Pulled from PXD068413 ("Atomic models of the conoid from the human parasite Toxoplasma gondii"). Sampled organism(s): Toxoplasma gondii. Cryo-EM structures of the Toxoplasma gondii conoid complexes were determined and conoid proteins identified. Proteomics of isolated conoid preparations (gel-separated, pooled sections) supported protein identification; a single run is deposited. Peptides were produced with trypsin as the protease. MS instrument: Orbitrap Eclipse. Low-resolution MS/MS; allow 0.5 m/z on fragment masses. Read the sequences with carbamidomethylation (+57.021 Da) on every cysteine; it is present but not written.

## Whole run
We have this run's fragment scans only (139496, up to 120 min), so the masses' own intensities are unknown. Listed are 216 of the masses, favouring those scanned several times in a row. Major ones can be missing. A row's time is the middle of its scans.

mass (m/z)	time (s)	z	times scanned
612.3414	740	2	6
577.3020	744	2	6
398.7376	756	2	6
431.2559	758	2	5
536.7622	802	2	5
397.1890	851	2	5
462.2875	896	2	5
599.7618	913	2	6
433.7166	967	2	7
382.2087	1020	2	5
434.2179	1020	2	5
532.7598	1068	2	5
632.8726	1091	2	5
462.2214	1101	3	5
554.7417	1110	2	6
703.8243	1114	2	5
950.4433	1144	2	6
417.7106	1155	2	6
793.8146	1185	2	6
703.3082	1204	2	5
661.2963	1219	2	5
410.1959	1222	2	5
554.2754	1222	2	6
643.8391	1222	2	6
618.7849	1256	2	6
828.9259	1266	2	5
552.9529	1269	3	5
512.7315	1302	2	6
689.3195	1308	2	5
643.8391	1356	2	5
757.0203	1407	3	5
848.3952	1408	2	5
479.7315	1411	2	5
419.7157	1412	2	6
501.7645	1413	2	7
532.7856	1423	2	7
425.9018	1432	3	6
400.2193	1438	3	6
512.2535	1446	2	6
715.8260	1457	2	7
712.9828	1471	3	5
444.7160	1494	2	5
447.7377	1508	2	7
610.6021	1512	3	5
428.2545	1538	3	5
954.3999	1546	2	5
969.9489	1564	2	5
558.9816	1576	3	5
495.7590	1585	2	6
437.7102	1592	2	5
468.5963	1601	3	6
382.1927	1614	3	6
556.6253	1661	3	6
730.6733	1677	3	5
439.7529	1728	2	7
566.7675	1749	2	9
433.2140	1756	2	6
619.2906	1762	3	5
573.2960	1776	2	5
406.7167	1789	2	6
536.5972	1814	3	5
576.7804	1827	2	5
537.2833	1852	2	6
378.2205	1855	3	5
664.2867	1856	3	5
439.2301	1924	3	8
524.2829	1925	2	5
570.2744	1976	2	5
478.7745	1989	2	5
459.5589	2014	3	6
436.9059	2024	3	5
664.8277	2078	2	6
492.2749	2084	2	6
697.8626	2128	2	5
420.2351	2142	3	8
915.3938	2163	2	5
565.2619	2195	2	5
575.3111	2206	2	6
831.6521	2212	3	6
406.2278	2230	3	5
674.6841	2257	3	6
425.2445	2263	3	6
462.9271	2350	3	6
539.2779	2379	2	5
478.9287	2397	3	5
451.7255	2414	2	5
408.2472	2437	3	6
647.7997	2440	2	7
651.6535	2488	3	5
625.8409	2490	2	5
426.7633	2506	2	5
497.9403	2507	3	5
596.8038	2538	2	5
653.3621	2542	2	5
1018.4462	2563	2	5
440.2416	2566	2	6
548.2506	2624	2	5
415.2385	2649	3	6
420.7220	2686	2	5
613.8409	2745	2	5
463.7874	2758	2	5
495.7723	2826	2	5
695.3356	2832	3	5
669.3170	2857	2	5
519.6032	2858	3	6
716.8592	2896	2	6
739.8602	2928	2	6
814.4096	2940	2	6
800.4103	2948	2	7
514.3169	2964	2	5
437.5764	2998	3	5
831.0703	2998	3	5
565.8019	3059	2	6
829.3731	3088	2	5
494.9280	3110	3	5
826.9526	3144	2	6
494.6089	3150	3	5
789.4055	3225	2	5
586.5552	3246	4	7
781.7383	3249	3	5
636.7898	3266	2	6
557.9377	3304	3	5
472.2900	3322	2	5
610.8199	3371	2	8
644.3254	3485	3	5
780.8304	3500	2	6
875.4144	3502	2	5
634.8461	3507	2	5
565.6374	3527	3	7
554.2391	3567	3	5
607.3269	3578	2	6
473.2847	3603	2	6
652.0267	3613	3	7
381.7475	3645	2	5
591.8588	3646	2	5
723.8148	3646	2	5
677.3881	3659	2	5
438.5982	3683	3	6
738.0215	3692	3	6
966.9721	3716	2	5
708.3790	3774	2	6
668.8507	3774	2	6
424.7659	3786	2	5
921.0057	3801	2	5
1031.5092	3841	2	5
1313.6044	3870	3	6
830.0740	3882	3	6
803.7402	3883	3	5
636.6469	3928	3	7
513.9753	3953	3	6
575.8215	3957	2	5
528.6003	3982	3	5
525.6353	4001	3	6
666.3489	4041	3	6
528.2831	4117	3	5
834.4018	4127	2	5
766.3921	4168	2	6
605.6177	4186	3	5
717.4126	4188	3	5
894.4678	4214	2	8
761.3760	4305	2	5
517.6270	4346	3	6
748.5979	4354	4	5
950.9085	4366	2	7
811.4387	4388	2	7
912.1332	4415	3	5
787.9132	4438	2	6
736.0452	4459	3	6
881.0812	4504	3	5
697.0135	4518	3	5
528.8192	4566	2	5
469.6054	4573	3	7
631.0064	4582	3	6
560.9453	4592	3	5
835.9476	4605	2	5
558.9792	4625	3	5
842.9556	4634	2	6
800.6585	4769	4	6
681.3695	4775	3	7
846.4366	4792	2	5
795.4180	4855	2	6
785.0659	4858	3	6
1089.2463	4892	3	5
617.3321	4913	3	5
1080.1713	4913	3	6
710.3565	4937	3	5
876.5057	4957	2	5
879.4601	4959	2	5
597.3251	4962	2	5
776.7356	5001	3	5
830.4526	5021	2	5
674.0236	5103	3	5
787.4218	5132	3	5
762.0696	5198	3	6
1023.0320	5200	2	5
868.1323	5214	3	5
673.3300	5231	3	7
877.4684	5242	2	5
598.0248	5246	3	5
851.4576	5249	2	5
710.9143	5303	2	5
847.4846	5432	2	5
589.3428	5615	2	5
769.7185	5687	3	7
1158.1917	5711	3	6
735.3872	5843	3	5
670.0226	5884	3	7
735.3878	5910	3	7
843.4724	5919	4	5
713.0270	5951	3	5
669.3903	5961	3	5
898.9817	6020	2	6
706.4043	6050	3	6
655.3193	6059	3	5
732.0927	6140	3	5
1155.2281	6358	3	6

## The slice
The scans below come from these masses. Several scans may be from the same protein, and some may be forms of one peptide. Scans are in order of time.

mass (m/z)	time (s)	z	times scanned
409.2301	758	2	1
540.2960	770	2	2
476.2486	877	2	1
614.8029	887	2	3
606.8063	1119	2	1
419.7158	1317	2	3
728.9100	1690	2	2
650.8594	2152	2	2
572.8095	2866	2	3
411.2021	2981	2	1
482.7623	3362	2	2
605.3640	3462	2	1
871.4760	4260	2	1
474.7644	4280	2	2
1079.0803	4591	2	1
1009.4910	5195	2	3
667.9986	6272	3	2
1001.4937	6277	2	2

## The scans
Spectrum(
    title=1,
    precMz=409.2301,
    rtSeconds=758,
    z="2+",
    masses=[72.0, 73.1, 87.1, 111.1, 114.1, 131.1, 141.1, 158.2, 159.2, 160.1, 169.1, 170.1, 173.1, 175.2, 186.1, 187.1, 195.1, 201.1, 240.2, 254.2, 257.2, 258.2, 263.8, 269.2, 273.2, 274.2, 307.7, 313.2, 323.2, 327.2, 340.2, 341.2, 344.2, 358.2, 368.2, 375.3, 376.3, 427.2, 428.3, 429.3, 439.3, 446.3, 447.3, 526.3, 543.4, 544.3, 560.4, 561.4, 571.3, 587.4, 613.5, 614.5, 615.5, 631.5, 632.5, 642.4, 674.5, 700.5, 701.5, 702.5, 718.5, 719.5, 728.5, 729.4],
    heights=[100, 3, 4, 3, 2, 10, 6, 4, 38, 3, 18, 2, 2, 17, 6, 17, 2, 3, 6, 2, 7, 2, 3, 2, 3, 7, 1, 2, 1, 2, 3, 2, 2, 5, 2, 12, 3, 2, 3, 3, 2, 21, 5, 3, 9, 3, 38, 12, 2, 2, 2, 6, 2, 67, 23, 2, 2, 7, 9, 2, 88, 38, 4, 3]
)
Interpretation: VSANATVR
Match confidence: 0.99
Peak identities:
718.5,y7
631.5,y6
719.5,y7 13C
560.4,y5
159.2,a2
632.5,y6 13C
446.3,y4
169.1,b2-H2O
175.2,y1
187.1,b2
561.4,y5 13C
375.3,y3
543.4,y5-NH3
701.5,y7-NH3
274.2,y2
700.5,y7-H2O
257.2,y2-NH3
240.2,b3-H2O
614.5,y6-NH3
358.2,y3-NH3
447.3,y4 13C
158.2,y1-NH3
544.3,b6
428.3,y4-H2O
526.3,b6-H2O
376.3,y3 13C
702.5,y7-NH3 13C
344.2,a4
615.5,y6-NH3 13C

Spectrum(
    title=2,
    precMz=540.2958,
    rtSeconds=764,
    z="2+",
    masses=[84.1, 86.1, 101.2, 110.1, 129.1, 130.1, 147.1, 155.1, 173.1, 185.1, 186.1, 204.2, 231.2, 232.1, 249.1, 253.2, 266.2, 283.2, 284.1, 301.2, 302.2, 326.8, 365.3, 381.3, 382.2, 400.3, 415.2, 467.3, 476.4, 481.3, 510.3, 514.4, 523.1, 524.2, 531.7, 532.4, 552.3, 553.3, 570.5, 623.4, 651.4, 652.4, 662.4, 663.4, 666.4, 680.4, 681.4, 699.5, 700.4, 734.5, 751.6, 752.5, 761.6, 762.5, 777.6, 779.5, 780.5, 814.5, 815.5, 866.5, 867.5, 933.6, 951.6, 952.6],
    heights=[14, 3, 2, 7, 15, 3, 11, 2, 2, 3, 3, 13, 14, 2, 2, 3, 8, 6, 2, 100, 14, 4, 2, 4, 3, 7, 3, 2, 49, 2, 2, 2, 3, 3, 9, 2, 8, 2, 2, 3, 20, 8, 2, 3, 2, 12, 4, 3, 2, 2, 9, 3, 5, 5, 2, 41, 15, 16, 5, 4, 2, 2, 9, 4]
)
Interpretation: KHDEGIVPGK
Match confidence: 0.99
Peak identities:
301.2,y3
476.4,y9++
779.5,b7
814.5,y8
129.1,y1-H2O
780.5,b7 13C
204.2,y2
680.4,b6
147.1,y1
531.7,precursor-H2O++
951.6,y9
266.2,b2
110.1,imm(H)
400.3,y4
283.2,y3-H2O
761.6,b7-H2O
815.5,y8 13C
952.6,y9 13C
381.3,b3
699.5,y7
86.1,imm(L/I)
186.1,y2-H2O
663.4,b6-NH3
510.3,b4
570.5,y6
662.4,b6-H2O
700.4,y7 13C
101.2,a1

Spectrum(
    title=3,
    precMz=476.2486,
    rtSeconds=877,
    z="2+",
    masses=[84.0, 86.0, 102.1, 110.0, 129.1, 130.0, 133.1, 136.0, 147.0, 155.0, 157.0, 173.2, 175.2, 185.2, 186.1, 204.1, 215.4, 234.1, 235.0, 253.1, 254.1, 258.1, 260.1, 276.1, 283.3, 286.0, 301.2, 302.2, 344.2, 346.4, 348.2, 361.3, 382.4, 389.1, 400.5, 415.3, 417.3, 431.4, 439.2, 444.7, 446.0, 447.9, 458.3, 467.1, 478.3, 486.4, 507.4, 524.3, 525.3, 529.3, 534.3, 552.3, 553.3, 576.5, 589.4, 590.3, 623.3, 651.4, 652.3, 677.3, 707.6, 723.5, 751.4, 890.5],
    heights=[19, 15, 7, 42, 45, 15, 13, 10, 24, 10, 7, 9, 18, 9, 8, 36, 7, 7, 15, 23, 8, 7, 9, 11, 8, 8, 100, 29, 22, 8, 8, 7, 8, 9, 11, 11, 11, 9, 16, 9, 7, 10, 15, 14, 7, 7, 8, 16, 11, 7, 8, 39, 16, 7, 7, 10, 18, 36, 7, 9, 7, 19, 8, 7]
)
Against scan 2, the neutral mass is about 128.09 Da lighter. Shared peaks include scan 2's y1, y2 and y3. Shifted by that mass: that scan's b3 to 253.1 (b2 here), b6 to 552.3 (b5 here), b7 to 651.4 (b6 here).
Interpretation: HDEGIVPGK
Match confidence: 0.99
Peak identities:
301.2,y3
129.1,y1-H2O
552.3,b5
651.4,b6
204.1,y2
147.0,y1
253.1,b2
553.3,b5 13C
439.2,b4
524.3,a5
86.0,imm(L/I)
534.3,b5-H2O
286.0,y6++
283.3,y3-H2O
652.3,b6 13C

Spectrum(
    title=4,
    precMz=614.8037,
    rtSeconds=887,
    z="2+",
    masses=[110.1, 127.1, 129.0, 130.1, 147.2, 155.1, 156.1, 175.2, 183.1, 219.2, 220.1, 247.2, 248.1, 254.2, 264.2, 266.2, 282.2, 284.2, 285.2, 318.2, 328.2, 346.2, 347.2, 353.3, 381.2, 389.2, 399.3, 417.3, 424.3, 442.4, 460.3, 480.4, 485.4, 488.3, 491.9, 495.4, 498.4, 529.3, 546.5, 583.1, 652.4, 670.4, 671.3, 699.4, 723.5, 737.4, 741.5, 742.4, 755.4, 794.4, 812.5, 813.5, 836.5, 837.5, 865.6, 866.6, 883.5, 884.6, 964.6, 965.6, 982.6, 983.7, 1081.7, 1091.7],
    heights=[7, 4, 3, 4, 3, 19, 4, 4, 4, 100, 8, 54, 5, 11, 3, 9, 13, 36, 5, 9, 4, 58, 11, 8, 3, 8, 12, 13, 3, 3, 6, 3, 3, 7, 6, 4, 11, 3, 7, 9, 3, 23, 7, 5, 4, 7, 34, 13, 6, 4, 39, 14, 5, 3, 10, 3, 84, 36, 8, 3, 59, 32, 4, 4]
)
Interpretation: M(ox)VVAAAGDVDHK
Match confidence: 0.99
Peak identities:
219.2,a2
883.5,y9
982.6,y10
346.2,b3
247.2,b2
812.5,y8
284.2,y2
884.6,y9 13C
741.5,y7
983.7,y10 13C
670.4,y6
813.5,y8 13C
417.3,b4
742.4,y7 13C
399.3,y3 or b4-H2O
498.4,y4
865.6,y9-H2O
318.2,a3
266.2,y2-H2O
964.6,y10-H2O
488.3,b5
110.1,imm(H)
671.3,y6 13C
491.9,y10++
460.3,a5
328.2,b3-H2O
1081.7,y11
794.4,y8-H2O
723.5,y7-H2O
480.4,y4-H2O
381.2,y3-H2O
652.4,y6-H2O
442.4,y9++
147.2,y1

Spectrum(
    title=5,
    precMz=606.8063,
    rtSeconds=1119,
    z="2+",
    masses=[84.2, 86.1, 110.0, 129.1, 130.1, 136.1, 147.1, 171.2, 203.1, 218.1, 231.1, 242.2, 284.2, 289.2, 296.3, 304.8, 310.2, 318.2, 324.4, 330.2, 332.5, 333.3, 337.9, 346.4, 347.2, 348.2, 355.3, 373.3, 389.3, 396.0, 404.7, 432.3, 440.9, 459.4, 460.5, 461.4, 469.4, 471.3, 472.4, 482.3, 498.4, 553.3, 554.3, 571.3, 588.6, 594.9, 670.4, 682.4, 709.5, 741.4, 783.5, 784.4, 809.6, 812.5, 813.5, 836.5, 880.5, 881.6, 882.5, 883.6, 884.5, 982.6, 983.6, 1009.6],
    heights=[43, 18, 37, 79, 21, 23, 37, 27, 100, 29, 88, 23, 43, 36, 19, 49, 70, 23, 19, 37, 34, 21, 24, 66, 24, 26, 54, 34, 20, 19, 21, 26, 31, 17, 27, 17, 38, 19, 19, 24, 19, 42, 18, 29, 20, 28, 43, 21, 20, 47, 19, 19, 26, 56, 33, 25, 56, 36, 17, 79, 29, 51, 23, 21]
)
Compared with scan 4, this peptide measures about 15.99 Da lighter. The peaks in common include scan 4's y1, y2, y4, y6, y7, y8, y9 and y10. Shifted by that mass: that scan's b2 to 231.1, b3 to 330.2, b5 to 472.4.
Interpretation: MVVAAAGDVDHK
Match confidence: 0.99
Peak identities:
203.1,a2
231.1,b2
883.6,y9
812.5,y8
982.6,y10
741.4,y7
670.4,y6
284.2,y2
330.2,b3
110.0,imm(H)
147.1,y1
373.3,a4
813.5,y8 13C
884.5,y9 13C
983.6,y10 13C
498.4,y4
472.4,b5

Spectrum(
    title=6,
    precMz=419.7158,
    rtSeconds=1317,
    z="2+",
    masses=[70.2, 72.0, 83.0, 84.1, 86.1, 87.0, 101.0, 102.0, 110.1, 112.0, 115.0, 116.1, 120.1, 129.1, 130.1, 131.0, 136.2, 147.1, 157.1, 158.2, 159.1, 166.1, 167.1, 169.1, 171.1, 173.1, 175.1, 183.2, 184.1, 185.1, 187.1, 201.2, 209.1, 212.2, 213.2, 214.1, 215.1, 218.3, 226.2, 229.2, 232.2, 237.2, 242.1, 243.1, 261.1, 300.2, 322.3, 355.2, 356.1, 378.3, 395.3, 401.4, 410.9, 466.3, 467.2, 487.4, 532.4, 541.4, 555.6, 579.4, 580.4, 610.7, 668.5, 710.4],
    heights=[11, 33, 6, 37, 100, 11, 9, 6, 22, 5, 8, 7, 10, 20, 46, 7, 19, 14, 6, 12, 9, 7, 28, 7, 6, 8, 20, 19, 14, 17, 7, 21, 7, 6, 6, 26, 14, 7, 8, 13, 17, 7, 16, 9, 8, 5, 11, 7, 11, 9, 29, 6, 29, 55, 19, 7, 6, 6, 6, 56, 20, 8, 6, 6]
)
Interpretation: QMLAYGR
Match confidence: 0.99
Peak identities:
86.1,imm(L/I)
579.4,y5
466.3,y4
410.9,precursor-H2O++
395.3,y3
214.1,y2-H2O
175.1,y1
580.4,y5 13C
467.2,y4 13C
136.2,imm(Y)
232.2,y2 or a2
242.1,b2-H2O
158.2,y1-NH3
356.1,b3-NH3
101.0,a1
355.2,b3-H2O
710.4,y6
157.1,y1-H2O

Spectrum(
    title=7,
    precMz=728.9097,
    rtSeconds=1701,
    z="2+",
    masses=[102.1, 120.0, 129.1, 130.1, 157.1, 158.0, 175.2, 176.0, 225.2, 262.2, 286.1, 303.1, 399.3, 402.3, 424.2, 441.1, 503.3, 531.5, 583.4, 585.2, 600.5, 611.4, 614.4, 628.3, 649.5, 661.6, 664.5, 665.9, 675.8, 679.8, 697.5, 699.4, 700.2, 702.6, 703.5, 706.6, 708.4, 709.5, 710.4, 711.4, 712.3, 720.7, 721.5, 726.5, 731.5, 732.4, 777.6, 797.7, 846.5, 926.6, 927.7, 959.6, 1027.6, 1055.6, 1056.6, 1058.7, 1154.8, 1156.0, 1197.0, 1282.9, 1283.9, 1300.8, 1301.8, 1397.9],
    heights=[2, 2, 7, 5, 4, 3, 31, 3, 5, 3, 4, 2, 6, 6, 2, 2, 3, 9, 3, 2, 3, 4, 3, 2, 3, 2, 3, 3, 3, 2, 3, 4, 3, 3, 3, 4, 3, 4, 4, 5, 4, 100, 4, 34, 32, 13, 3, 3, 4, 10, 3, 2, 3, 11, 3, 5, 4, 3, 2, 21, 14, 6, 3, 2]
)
Interpretation: RLEVIDAEEVKR
Match confidence: 0.99
Peak identities:
726.5,b6
731.5,y6
175.2,y1
1282.9,b11
1283.9,b11 13C
732.4,y6 13C
1055.6,b9
926.6,b8
531.5,y4
402.3,y3
399.3,b3
1300.8,y11
1058.7,y9
157.1,y1-H2O
1154.8,b10
709.5,b6-NH3
611.4,b5
846.5,y7
1056.6,b9 13C
927.7,b8 13C
708.4,b6-H2O
1156.0,b10 13C
1027.6,a9
1301.8,y11 13C
583.4,a5
797.7,b7
959.6,y8

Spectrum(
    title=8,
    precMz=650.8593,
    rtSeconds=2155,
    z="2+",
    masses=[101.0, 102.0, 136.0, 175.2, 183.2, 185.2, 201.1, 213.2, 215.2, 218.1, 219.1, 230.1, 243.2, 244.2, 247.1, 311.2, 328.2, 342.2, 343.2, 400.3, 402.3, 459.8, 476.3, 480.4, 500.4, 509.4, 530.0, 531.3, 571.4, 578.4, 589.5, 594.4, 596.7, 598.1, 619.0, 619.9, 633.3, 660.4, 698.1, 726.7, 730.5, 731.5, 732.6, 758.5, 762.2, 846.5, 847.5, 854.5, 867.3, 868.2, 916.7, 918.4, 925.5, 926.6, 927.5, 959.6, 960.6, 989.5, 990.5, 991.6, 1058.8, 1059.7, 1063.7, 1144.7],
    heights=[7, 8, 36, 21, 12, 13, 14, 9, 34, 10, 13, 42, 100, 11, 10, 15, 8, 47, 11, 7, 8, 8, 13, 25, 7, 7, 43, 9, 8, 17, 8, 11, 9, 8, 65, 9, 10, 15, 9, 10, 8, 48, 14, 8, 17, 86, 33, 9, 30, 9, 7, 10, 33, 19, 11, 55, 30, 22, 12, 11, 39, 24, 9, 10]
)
Against scan 7, this peptide measures about 156.10 Da lighter. Shared peaks include scan 7's y1, y3, y4, y6, y7, y8 and y9. Shifted by that mass: scan 7's b3 to 243.2 (b2 here).
Interpretation: LEVIDAEEVKR
Match confidence: 0.99
Peak identities:
243.2,b2
846.5,y7
959.6,y8
731.5,y6
342.2,b3
530.0,y9++
1058.8,y9
215.2,a2
847.5,y7 13C
960.6,y8 13C
480.4,y8++
1059.7,y9 13C
175.2,y1
660.4,y5
732.6,y6 13C
594.4,y10++
531.3,y4
402.3,y3

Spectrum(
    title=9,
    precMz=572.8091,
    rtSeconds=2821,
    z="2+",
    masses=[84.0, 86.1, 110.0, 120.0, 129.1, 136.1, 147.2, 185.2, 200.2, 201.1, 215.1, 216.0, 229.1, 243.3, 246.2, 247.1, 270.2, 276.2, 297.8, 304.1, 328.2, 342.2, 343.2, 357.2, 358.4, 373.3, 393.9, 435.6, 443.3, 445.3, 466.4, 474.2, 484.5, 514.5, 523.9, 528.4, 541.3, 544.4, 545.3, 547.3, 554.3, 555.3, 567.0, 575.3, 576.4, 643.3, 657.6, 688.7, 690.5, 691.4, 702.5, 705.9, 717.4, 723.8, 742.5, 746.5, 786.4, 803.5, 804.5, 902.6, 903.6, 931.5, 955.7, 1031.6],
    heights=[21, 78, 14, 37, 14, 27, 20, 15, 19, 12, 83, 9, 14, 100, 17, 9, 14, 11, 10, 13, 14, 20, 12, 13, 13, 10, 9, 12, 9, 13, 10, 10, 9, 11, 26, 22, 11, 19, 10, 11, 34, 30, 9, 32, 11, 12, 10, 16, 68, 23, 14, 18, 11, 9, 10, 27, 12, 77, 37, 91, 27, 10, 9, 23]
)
Compared with scan 8, the neutral mass is about 156.10 Da lighter. The peaks in common include that scan's b2 and b3. Shifted by that mass: scan 8's y3 to 246.2 (y2 here), y6 to 575.3 (y5 here), y7 to 690.5 (y6 here), y8 to 803.5 (y7 here), y9 to 902.6 (y8 here).
Interpretation: LEVIDAEEVK
Match confidence: 0.99
Peak identities:
243.3,b2
902.6,y8
215.1,a2
803.5,y7
690.5,y6
804.5,y7 13C
575.3,y5
903.6,y8 13C
1031.6,y9
691.4,y6 13C
147.2,y1
342.2,b3
246.2,y2
129.1,y1-H2O
786.4,y7-NH3
576.4,y5 13C
742.5,a7

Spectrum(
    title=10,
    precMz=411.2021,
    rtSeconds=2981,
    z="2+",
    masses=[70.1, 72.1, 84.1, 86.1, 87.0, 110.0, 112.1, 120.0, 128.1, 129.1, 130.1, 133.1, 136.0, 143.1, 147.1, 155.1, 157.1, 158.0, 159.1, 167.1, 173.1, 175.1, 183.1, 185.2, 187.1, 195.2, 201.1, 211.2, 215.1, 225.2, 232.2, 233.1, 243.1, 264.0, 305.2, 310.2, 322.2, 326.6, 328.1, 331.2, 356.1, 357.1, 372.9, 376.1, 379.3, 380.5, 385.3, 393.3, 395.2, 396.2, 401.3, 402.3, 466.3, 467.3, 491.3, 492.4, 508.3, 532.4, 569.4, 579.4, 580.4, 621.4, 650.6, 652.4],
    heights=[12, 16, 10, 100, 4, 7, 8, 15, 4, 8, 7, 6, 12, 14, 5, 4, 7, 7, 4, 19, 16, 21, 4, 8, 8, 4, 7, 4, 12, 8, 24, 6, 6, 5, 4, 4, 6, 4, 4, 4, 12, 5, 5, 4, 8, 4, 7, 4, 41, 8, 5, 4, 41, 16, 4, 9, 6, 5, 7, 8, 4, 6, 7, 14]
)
Against scan 6, this peptide measures about 17.03 Da lighter. Recurring here: that scan's y1, y3, y4 and y5.
Interpretation: (pyro)-QMLAYGR
Match confidence: 0.99
Peak identities:
86.1,imm(L/I)
466.3,y4
395.2,y3
232.2,y2
175.1,y1
467.3,y4 13C
356.1,b3
136.0,imm(Y)
215.1,a2 or y2-NH3
84.1,a1
579.4,y5
396.2,y3 13C
225.2,b2-H2O
112.1,b1
157.1,y1-H2O
243.1,b2
328.1,a3
580.4,y5 13C

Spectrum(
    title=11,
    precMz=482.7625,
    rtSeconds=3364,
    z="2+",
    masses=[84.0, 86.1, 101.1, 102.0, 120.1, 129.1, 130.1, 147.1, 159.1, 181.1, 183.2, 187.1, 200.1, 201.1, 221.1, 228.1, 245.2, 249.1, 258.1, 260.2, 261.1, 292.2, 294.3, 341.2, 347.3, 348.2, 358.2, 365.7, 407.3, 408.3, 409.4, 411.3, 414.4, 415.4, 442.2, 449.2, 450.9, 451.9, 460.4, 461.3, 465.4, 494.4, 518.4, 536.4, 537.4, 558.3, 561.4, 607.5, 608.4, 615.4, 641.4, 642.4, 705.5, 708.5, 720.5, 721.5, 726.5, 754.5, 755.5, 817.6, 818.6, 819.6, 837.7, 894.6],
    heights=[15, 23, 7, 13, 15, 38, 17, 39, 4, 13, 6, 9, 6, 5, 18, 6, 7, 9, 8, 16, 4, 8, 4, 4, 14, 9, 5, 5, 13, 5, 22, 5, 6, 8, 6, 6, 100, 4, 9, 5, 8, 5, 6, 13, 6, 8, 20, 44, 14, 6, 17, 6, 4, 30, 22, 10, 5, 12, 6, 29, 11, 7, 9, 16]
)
Interpretation: M(ox)PLAEFLK
Match confidence: 0.99
Peak identities:
607.5,y5
147.1,y1
129.1,y1-H2O
817.6,y7
86.1,imm(L/I)
409.4,y7++
720.5,y6
260.2,y2
608.4,y5 13C
536.4,y4
407.3,y3
818.6,y7 13C
721.5,y6 13C
558.3,b5
245.2,b2
518.4,y4-H2O
537.4,y4 13C
358.2,b3
411.3,b4-H2O
705.5,b6
341.2,b3-NH3

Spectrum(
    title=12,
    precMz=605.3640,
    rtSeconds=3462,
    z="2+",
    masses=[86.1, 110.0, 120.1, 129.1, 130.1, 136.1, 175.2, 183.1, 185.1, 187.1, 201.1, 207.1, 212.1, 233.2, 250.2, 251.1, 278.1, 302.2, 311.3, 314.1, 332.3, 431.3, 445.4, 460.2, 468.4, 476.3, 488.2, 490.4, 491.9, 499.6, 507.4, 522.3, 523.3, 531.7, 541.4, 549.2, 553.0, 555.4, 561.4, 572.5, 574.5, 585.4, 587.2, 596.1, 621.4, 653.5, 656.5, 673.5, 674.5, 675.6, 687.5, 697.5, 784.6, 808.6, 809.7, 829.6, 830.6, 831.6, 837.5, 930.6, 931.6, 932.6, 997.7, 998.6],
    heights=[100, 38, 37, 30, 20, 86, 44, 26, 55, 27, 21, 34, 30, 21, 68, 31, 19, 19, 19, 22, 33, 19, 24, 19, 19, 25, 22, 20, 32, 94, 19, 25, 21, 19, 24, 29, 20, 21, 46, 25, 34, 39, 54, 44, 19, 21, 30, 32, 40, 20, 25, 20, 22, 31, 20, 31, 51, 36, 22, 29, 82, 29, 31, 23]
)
Interpretation: unknown

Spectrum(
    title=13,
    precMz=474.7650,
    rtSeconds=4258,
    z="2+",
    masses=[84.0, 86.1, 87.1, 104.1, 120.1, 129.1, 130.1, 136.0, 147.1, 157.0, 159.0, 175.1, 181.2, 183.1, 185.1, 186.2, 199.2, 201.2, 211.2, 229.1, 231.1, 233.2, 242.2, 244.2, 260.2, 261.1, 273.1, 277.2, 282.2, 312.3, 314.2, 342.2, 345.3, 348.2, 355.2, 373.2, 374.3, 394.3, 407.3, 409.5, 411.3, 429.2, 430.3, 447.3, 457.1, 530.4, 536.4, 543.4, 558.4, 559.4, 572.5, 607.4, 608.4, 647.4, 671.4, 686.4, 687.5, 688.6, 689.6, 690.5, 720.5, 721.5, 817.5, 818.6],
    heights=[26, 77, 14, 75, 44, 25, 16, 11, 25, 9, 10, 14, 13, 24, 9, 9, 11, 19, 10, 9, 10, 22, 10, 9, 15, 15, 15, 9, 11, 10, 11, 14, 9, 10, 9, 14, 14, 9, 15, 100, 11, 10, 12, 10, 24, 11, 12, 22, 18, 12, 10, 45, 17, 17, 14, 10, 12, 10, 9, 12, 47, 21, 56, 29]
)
Compared with scan 11, this peptide measures about 16.00 Da lighter. Recurring here: scan 11's y1, y2, y3, y4, y5, y6, y7 and y7++. Moved by the same mass: that scan's b2 to 229.1, b3 to 342.2.
Interpretation: MPLAEFLK
Match confidence: 0.99
Peak identities:
409.5,y7++
86.1,imm(L/I)
817.5,y7
720.5,y6
607.4,y5
120.1,imm(F)
818.6,y7 13C
147.1,y1
721.5,y6 13C
201.2,a2
608.4,y5 13C
260.2,y2
407.3,y3
671.4,b6-H2O
342.2,b3
536.4,y4
314.2,a3
242.2,y2-H2O
211.2,b2-H2O
229.1,b2

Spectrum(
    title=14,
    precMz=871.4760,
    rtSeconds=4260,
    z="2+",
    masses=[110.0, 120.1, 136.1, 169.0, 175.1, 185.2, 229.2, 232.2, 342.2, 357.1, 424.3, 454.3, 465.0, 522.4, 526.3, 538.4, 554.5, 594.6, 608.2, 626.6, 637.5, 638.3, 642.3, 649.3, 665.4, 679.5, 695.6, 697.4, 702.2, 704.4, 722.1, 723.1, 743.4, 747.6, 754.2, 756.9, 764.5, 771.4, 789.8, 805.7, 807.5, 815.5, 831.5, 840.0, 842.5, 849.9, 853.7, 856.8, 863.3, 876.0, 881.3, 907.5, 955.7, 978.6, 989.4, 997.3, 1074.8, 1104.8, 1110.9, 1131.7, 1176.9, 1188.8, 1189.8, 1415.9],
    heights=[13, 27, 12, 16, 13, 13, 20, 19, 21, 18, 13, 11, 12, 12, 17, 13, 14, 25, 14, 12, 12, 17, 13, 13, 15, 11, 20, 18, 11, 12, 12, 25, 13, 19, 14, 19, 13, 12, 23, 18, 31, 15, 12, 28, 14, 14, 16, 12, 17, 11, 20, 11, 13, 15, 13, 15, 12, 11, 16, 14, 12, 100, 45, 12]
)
Interpretation: IVNGGLPLASLSETAGSR
Match confidence: 0.90
Peak identities:
1188.8,y12
1189.8,y12 13C
807.5,a9
747.6,b8-NH3
526.3,a6
978.6,y10
554.5,b6
185.2,a2
424.3,b5-NH3
175.1,y1
764.5,b8
1415.9,y15
454.3,y9++
907.5,y9
1104.8,b12-H2O

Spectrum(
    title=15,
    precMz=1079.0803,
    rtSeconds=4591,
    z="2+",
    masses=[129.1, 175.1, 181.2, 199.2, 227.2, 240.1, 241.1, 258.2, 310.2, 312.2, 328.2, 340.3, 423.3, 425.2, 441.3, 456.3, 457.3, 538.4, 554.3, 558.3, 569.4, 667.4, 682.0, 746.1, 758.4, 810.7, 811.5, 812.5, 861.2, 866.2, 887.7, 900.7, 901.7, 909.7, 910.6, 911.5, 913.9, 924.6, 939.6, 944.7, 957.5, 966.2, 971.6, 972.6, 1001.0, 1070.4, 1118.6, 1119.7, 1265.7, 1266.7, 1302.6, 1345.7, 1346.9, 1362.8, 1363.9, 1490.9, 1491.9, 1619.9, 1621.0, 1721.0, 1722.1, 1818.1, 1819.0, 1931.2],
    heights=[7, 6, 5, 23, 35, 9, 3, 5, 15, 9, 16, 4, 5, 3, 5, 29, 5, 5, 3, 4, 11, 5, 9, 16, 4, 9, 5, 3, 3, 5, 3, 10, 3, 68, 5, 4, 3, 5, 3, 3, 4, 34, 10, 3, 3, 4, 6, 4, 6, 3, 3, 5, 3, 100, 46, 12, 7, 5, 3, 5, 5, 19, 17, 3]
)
Interpretation: IILPTEKPFFCGSELLHR
Match confidence: 0.99
Peak identities:
1362.8,y11
909.7,y15++
1363.9,y11 13C
227.2,b2
966.2,y16++
199.2,a2
1818.1,y15
1819.0,y15 13C
746.1,y12++ or b13++
1490.9,y12 or b13
971.6,y8
900.7,y15-H2O++
682.0,y11++
810.7,y13++ or b14++
312.2,y2
175.1,y1
1118.6,y9
1265.7,y10
1345.7,y11-NH3
811.5,y7
1721.0,y14
1722.1,y14 13C
1070.4,precursor-H2O++
1119.7,y9 13C
340.3,b3
861.2,y14++
425.2,y3
972.6,y8 13C
812.5,y7 13C
1266.7,y10 13C
1931.2,y16

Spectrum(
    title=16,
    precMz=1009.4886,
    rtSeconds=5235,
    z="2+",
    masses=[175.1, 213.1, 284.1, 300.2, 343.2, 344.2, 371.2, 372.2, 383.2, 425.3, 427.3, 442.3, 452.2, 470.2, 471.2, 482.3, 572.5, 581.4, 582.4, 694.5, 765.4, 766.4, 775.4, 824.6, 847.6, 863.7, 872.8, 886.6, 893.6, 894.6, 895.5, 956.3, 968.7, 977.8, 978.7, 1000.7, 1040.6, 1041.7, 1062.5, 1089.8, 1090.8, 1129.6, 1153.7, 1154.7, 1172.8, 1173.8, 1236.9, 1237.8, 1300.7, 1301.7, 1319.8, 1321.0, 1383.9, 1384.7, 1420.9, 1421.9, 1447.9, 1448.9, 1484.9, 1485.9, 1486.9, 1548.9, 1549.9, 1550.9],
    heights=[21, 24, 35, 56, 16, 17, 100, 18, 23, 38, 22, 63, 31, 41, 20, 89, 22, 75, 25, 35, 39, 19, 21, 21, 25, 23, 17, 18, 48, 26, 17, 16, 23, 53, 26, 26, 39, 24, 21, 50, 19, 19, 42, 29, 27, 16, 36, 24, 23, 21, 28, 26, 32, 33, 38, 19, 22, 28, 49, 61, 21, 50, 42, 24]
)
Interpretation: SPDAVTFM(ox)LM(ox)QAIVGSYR
Match confidence: 0.99
Peak identities:
371.2,b4
482.3,y4
581.4,y5
442.3,a5
300.2,b3
1548.9,y13
893.6,y8
1549.9,y13 13C
1153.7,y10
470.2,b5
1040.6,y9
765.4,y7
425.3,y3
694.5,y6
452.2,b5-H2O
1154.7,y10 13C
1000.7,precursor-H2O++
894.6,y8 13C
582.4,y5 13C
847.6,b8-H2O
1041.7,y9 13C
1300.7,y11
824.6,y14++
1301.7,y11 13C
175.1,y1
766.4,y7 13C
372.2,b4 13C
343.2,a4

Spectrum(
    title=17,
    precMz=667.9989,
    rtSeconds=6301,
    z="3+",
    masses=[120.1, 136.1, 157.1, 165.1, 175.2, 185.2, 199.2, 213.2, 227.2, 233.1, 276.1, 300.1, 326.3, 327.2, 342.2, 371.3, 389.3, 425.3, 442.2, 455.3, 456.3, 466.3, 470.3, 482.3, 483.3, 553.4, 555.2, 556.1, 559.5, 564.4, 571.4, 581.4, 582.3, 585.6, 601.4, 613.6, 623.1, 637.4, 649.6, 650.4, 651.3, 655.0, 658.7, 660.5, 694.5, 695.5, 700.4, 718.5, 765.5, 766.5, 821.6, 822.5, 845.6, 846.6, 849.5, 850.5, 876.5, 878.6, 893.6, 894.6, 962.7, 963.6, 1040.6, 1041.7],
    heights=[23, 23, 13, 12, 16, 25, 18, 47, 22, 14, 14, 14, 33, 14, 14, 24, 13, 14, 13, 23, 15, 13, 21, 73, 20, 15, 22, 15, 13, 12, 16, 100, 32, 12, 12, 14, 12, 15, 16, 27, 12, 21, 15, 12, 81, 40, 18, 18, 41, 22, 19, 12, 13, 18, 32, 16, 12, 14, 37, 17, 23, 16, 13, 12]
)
Relative to scan 16, this peptide measures about 15.99 Da lighter. The peaks in common include that scan's y1, y3, y4, y5, y6, y7, y8 and y9.
Interpretation: SPDAVTFMLM(ox)QAIVGSYR
Match confidence: 0.95
Peak identities:
581.4,y5
694.5,y6
482.3,y4
213.2,y3++
765.5,y7
695.5,y6 13C
893.6,y8
582.3,y5 13C
849.5,b8
185.2,b2
371.3,b4
120.1,imm(F)
136.1,imm(Y)
962.7,b9
555.2,b10++
766.5,y7 13C
470.3,b5
655.0,b12++
483.3,y4 13C
700.4,b7-H2O
718.5,b7
894.6,y8 13C
850.5,b8 13C
571.4,b6
963.6,b9 13C
175.2,y1
553.4,b6-H2O
300.1,b3
425.3,y3
1040.6,y9
157.1,a2 or y1-H2O
876.5,y8-NH3

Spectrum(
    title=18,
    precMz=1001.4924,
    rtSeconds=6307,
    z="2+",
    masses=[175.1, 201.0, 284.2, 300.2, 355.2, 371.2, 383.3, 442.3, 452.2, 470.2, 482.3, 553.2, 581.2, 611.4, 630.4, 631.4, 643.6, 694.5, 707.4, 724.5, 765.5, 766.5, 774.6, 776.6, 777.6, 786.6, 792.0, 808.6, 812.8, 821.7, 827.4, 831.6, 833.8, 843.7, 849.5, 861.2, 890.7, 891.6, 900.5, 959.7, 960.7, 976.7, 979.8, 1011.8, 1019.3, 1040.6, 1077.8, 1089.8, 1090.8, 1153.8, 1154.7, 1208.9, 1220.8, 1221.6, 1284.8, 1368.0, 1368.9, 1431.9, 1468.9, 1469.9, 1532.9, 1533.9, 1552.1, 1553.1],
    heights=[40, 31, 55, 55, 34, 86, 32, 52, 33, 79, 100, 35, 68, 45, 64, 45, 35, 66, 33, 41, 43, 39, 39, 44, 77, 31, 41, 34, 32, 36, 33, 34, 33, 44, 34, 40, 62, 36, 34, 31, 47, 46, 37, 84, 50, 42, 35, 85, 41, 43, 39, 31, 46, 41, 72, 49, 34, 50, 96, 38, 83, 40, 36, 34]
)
The same neutral mass as scan 17, at another charge and at about the same time. The peaks in common include scan 17's b5, b8, y1, y4, y5, y6, y7 and y9.
Interpretation: SPDAVTFMLM(ox)QAIVGSYR
Match confidence: 0.99
Peak identities:
482.3,y4
371.2,b4
1532.9,y13
470.2,b5
1284.8,y11
581.2,y5
694.5,y6
300.2,b3
1431.9,y12
765.5,y7
1153.8,y10
1040.6,y9
175.1,y1
1533.9,y13 13C
1154.7,y10 13C
849.5,b8
452.2,b5-H2O

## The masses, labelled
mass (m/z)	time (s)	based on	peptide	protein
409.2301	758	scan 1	VSANATVR	Peptidase M16 family potein, putative (A0A125YS93)
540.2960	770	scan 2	KHDEGIVPGK	Peptidase M16 family potein, putative (A0A125YS93)
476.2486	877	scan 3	HDEGIVPGK	Peptidase M16 family potein, putative (A0A125YS93)
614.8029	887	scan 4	M(ox)VVAAAGDVDHK	Peptidase M16 family potein, putative (A0A125YS93)
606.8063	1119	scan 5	MVVAAAGDVDHK	Peptidase M16 family potein, putative (A0A125YS93)
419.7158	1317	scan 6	QMLAYGR	Peptidase M16 family potein, putative (A0A125YS93)
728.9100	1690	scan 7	RLEVIDAEEVKR	Peptidase M16 family potein, putative (A0A125YS93)
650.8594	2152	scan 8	LEVIDAEEVKR	Peptidase M16 family potein, putative (A0A125YS93)
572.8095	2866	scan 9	LEVIDAEEVK	Peptidase M16 family potein, putative (A0A125YS93)
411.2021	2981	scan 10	(pyro)-QMLAYGR	Peptidase M16 family potein, putative (A0A125YS93)
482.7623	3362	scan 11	M(ox)PLAEFLK	Peptidase M16 family potein, putative (A0A125YS93)
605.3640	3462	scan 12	unknown	-
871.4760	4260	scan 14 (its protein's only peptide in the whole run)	IVNGGLPLASLSETAGSR	Ubiquitin-like modifier-activating enzyme 5 (A0A125YMG7) (rests on one peptide)
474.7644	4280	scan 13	MPLAEFLK	Peptidase M16 family potein, putative (A0A125YS93)
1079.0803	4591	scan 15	IILPTEKPFFCGSELLHR	Peptidase M16 family potein, putative (A0A125YS93)
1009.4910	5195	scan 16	SPDAVTFM(ox)LM(ox)QAIVGSYR	Peptidase M16 family potein, putative (A0A125YS93)
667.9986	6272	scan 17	SPDAVTFMLM(ox)QAIVGSYR	Peptidase M16 family potein, putative (A0A125YS93)
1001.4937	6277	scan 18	SPDAVTFMLM(ox)QAIVGSYR	Peptidase M16 family potein, putative (A0A125YS93)

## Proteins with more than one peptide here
- Scans 1, 2, 3, 4, 5, 6, 7, 8, 9, 10, 11, 13, 15, 16, 17 and 18: 11 peptides of Peptidase M16 family potein, putative (TGME49_236210, A0A125YS93). These scans cover residues 251-262, 283-300, 321-356, 445-451 and 453-472 of its 509 residues.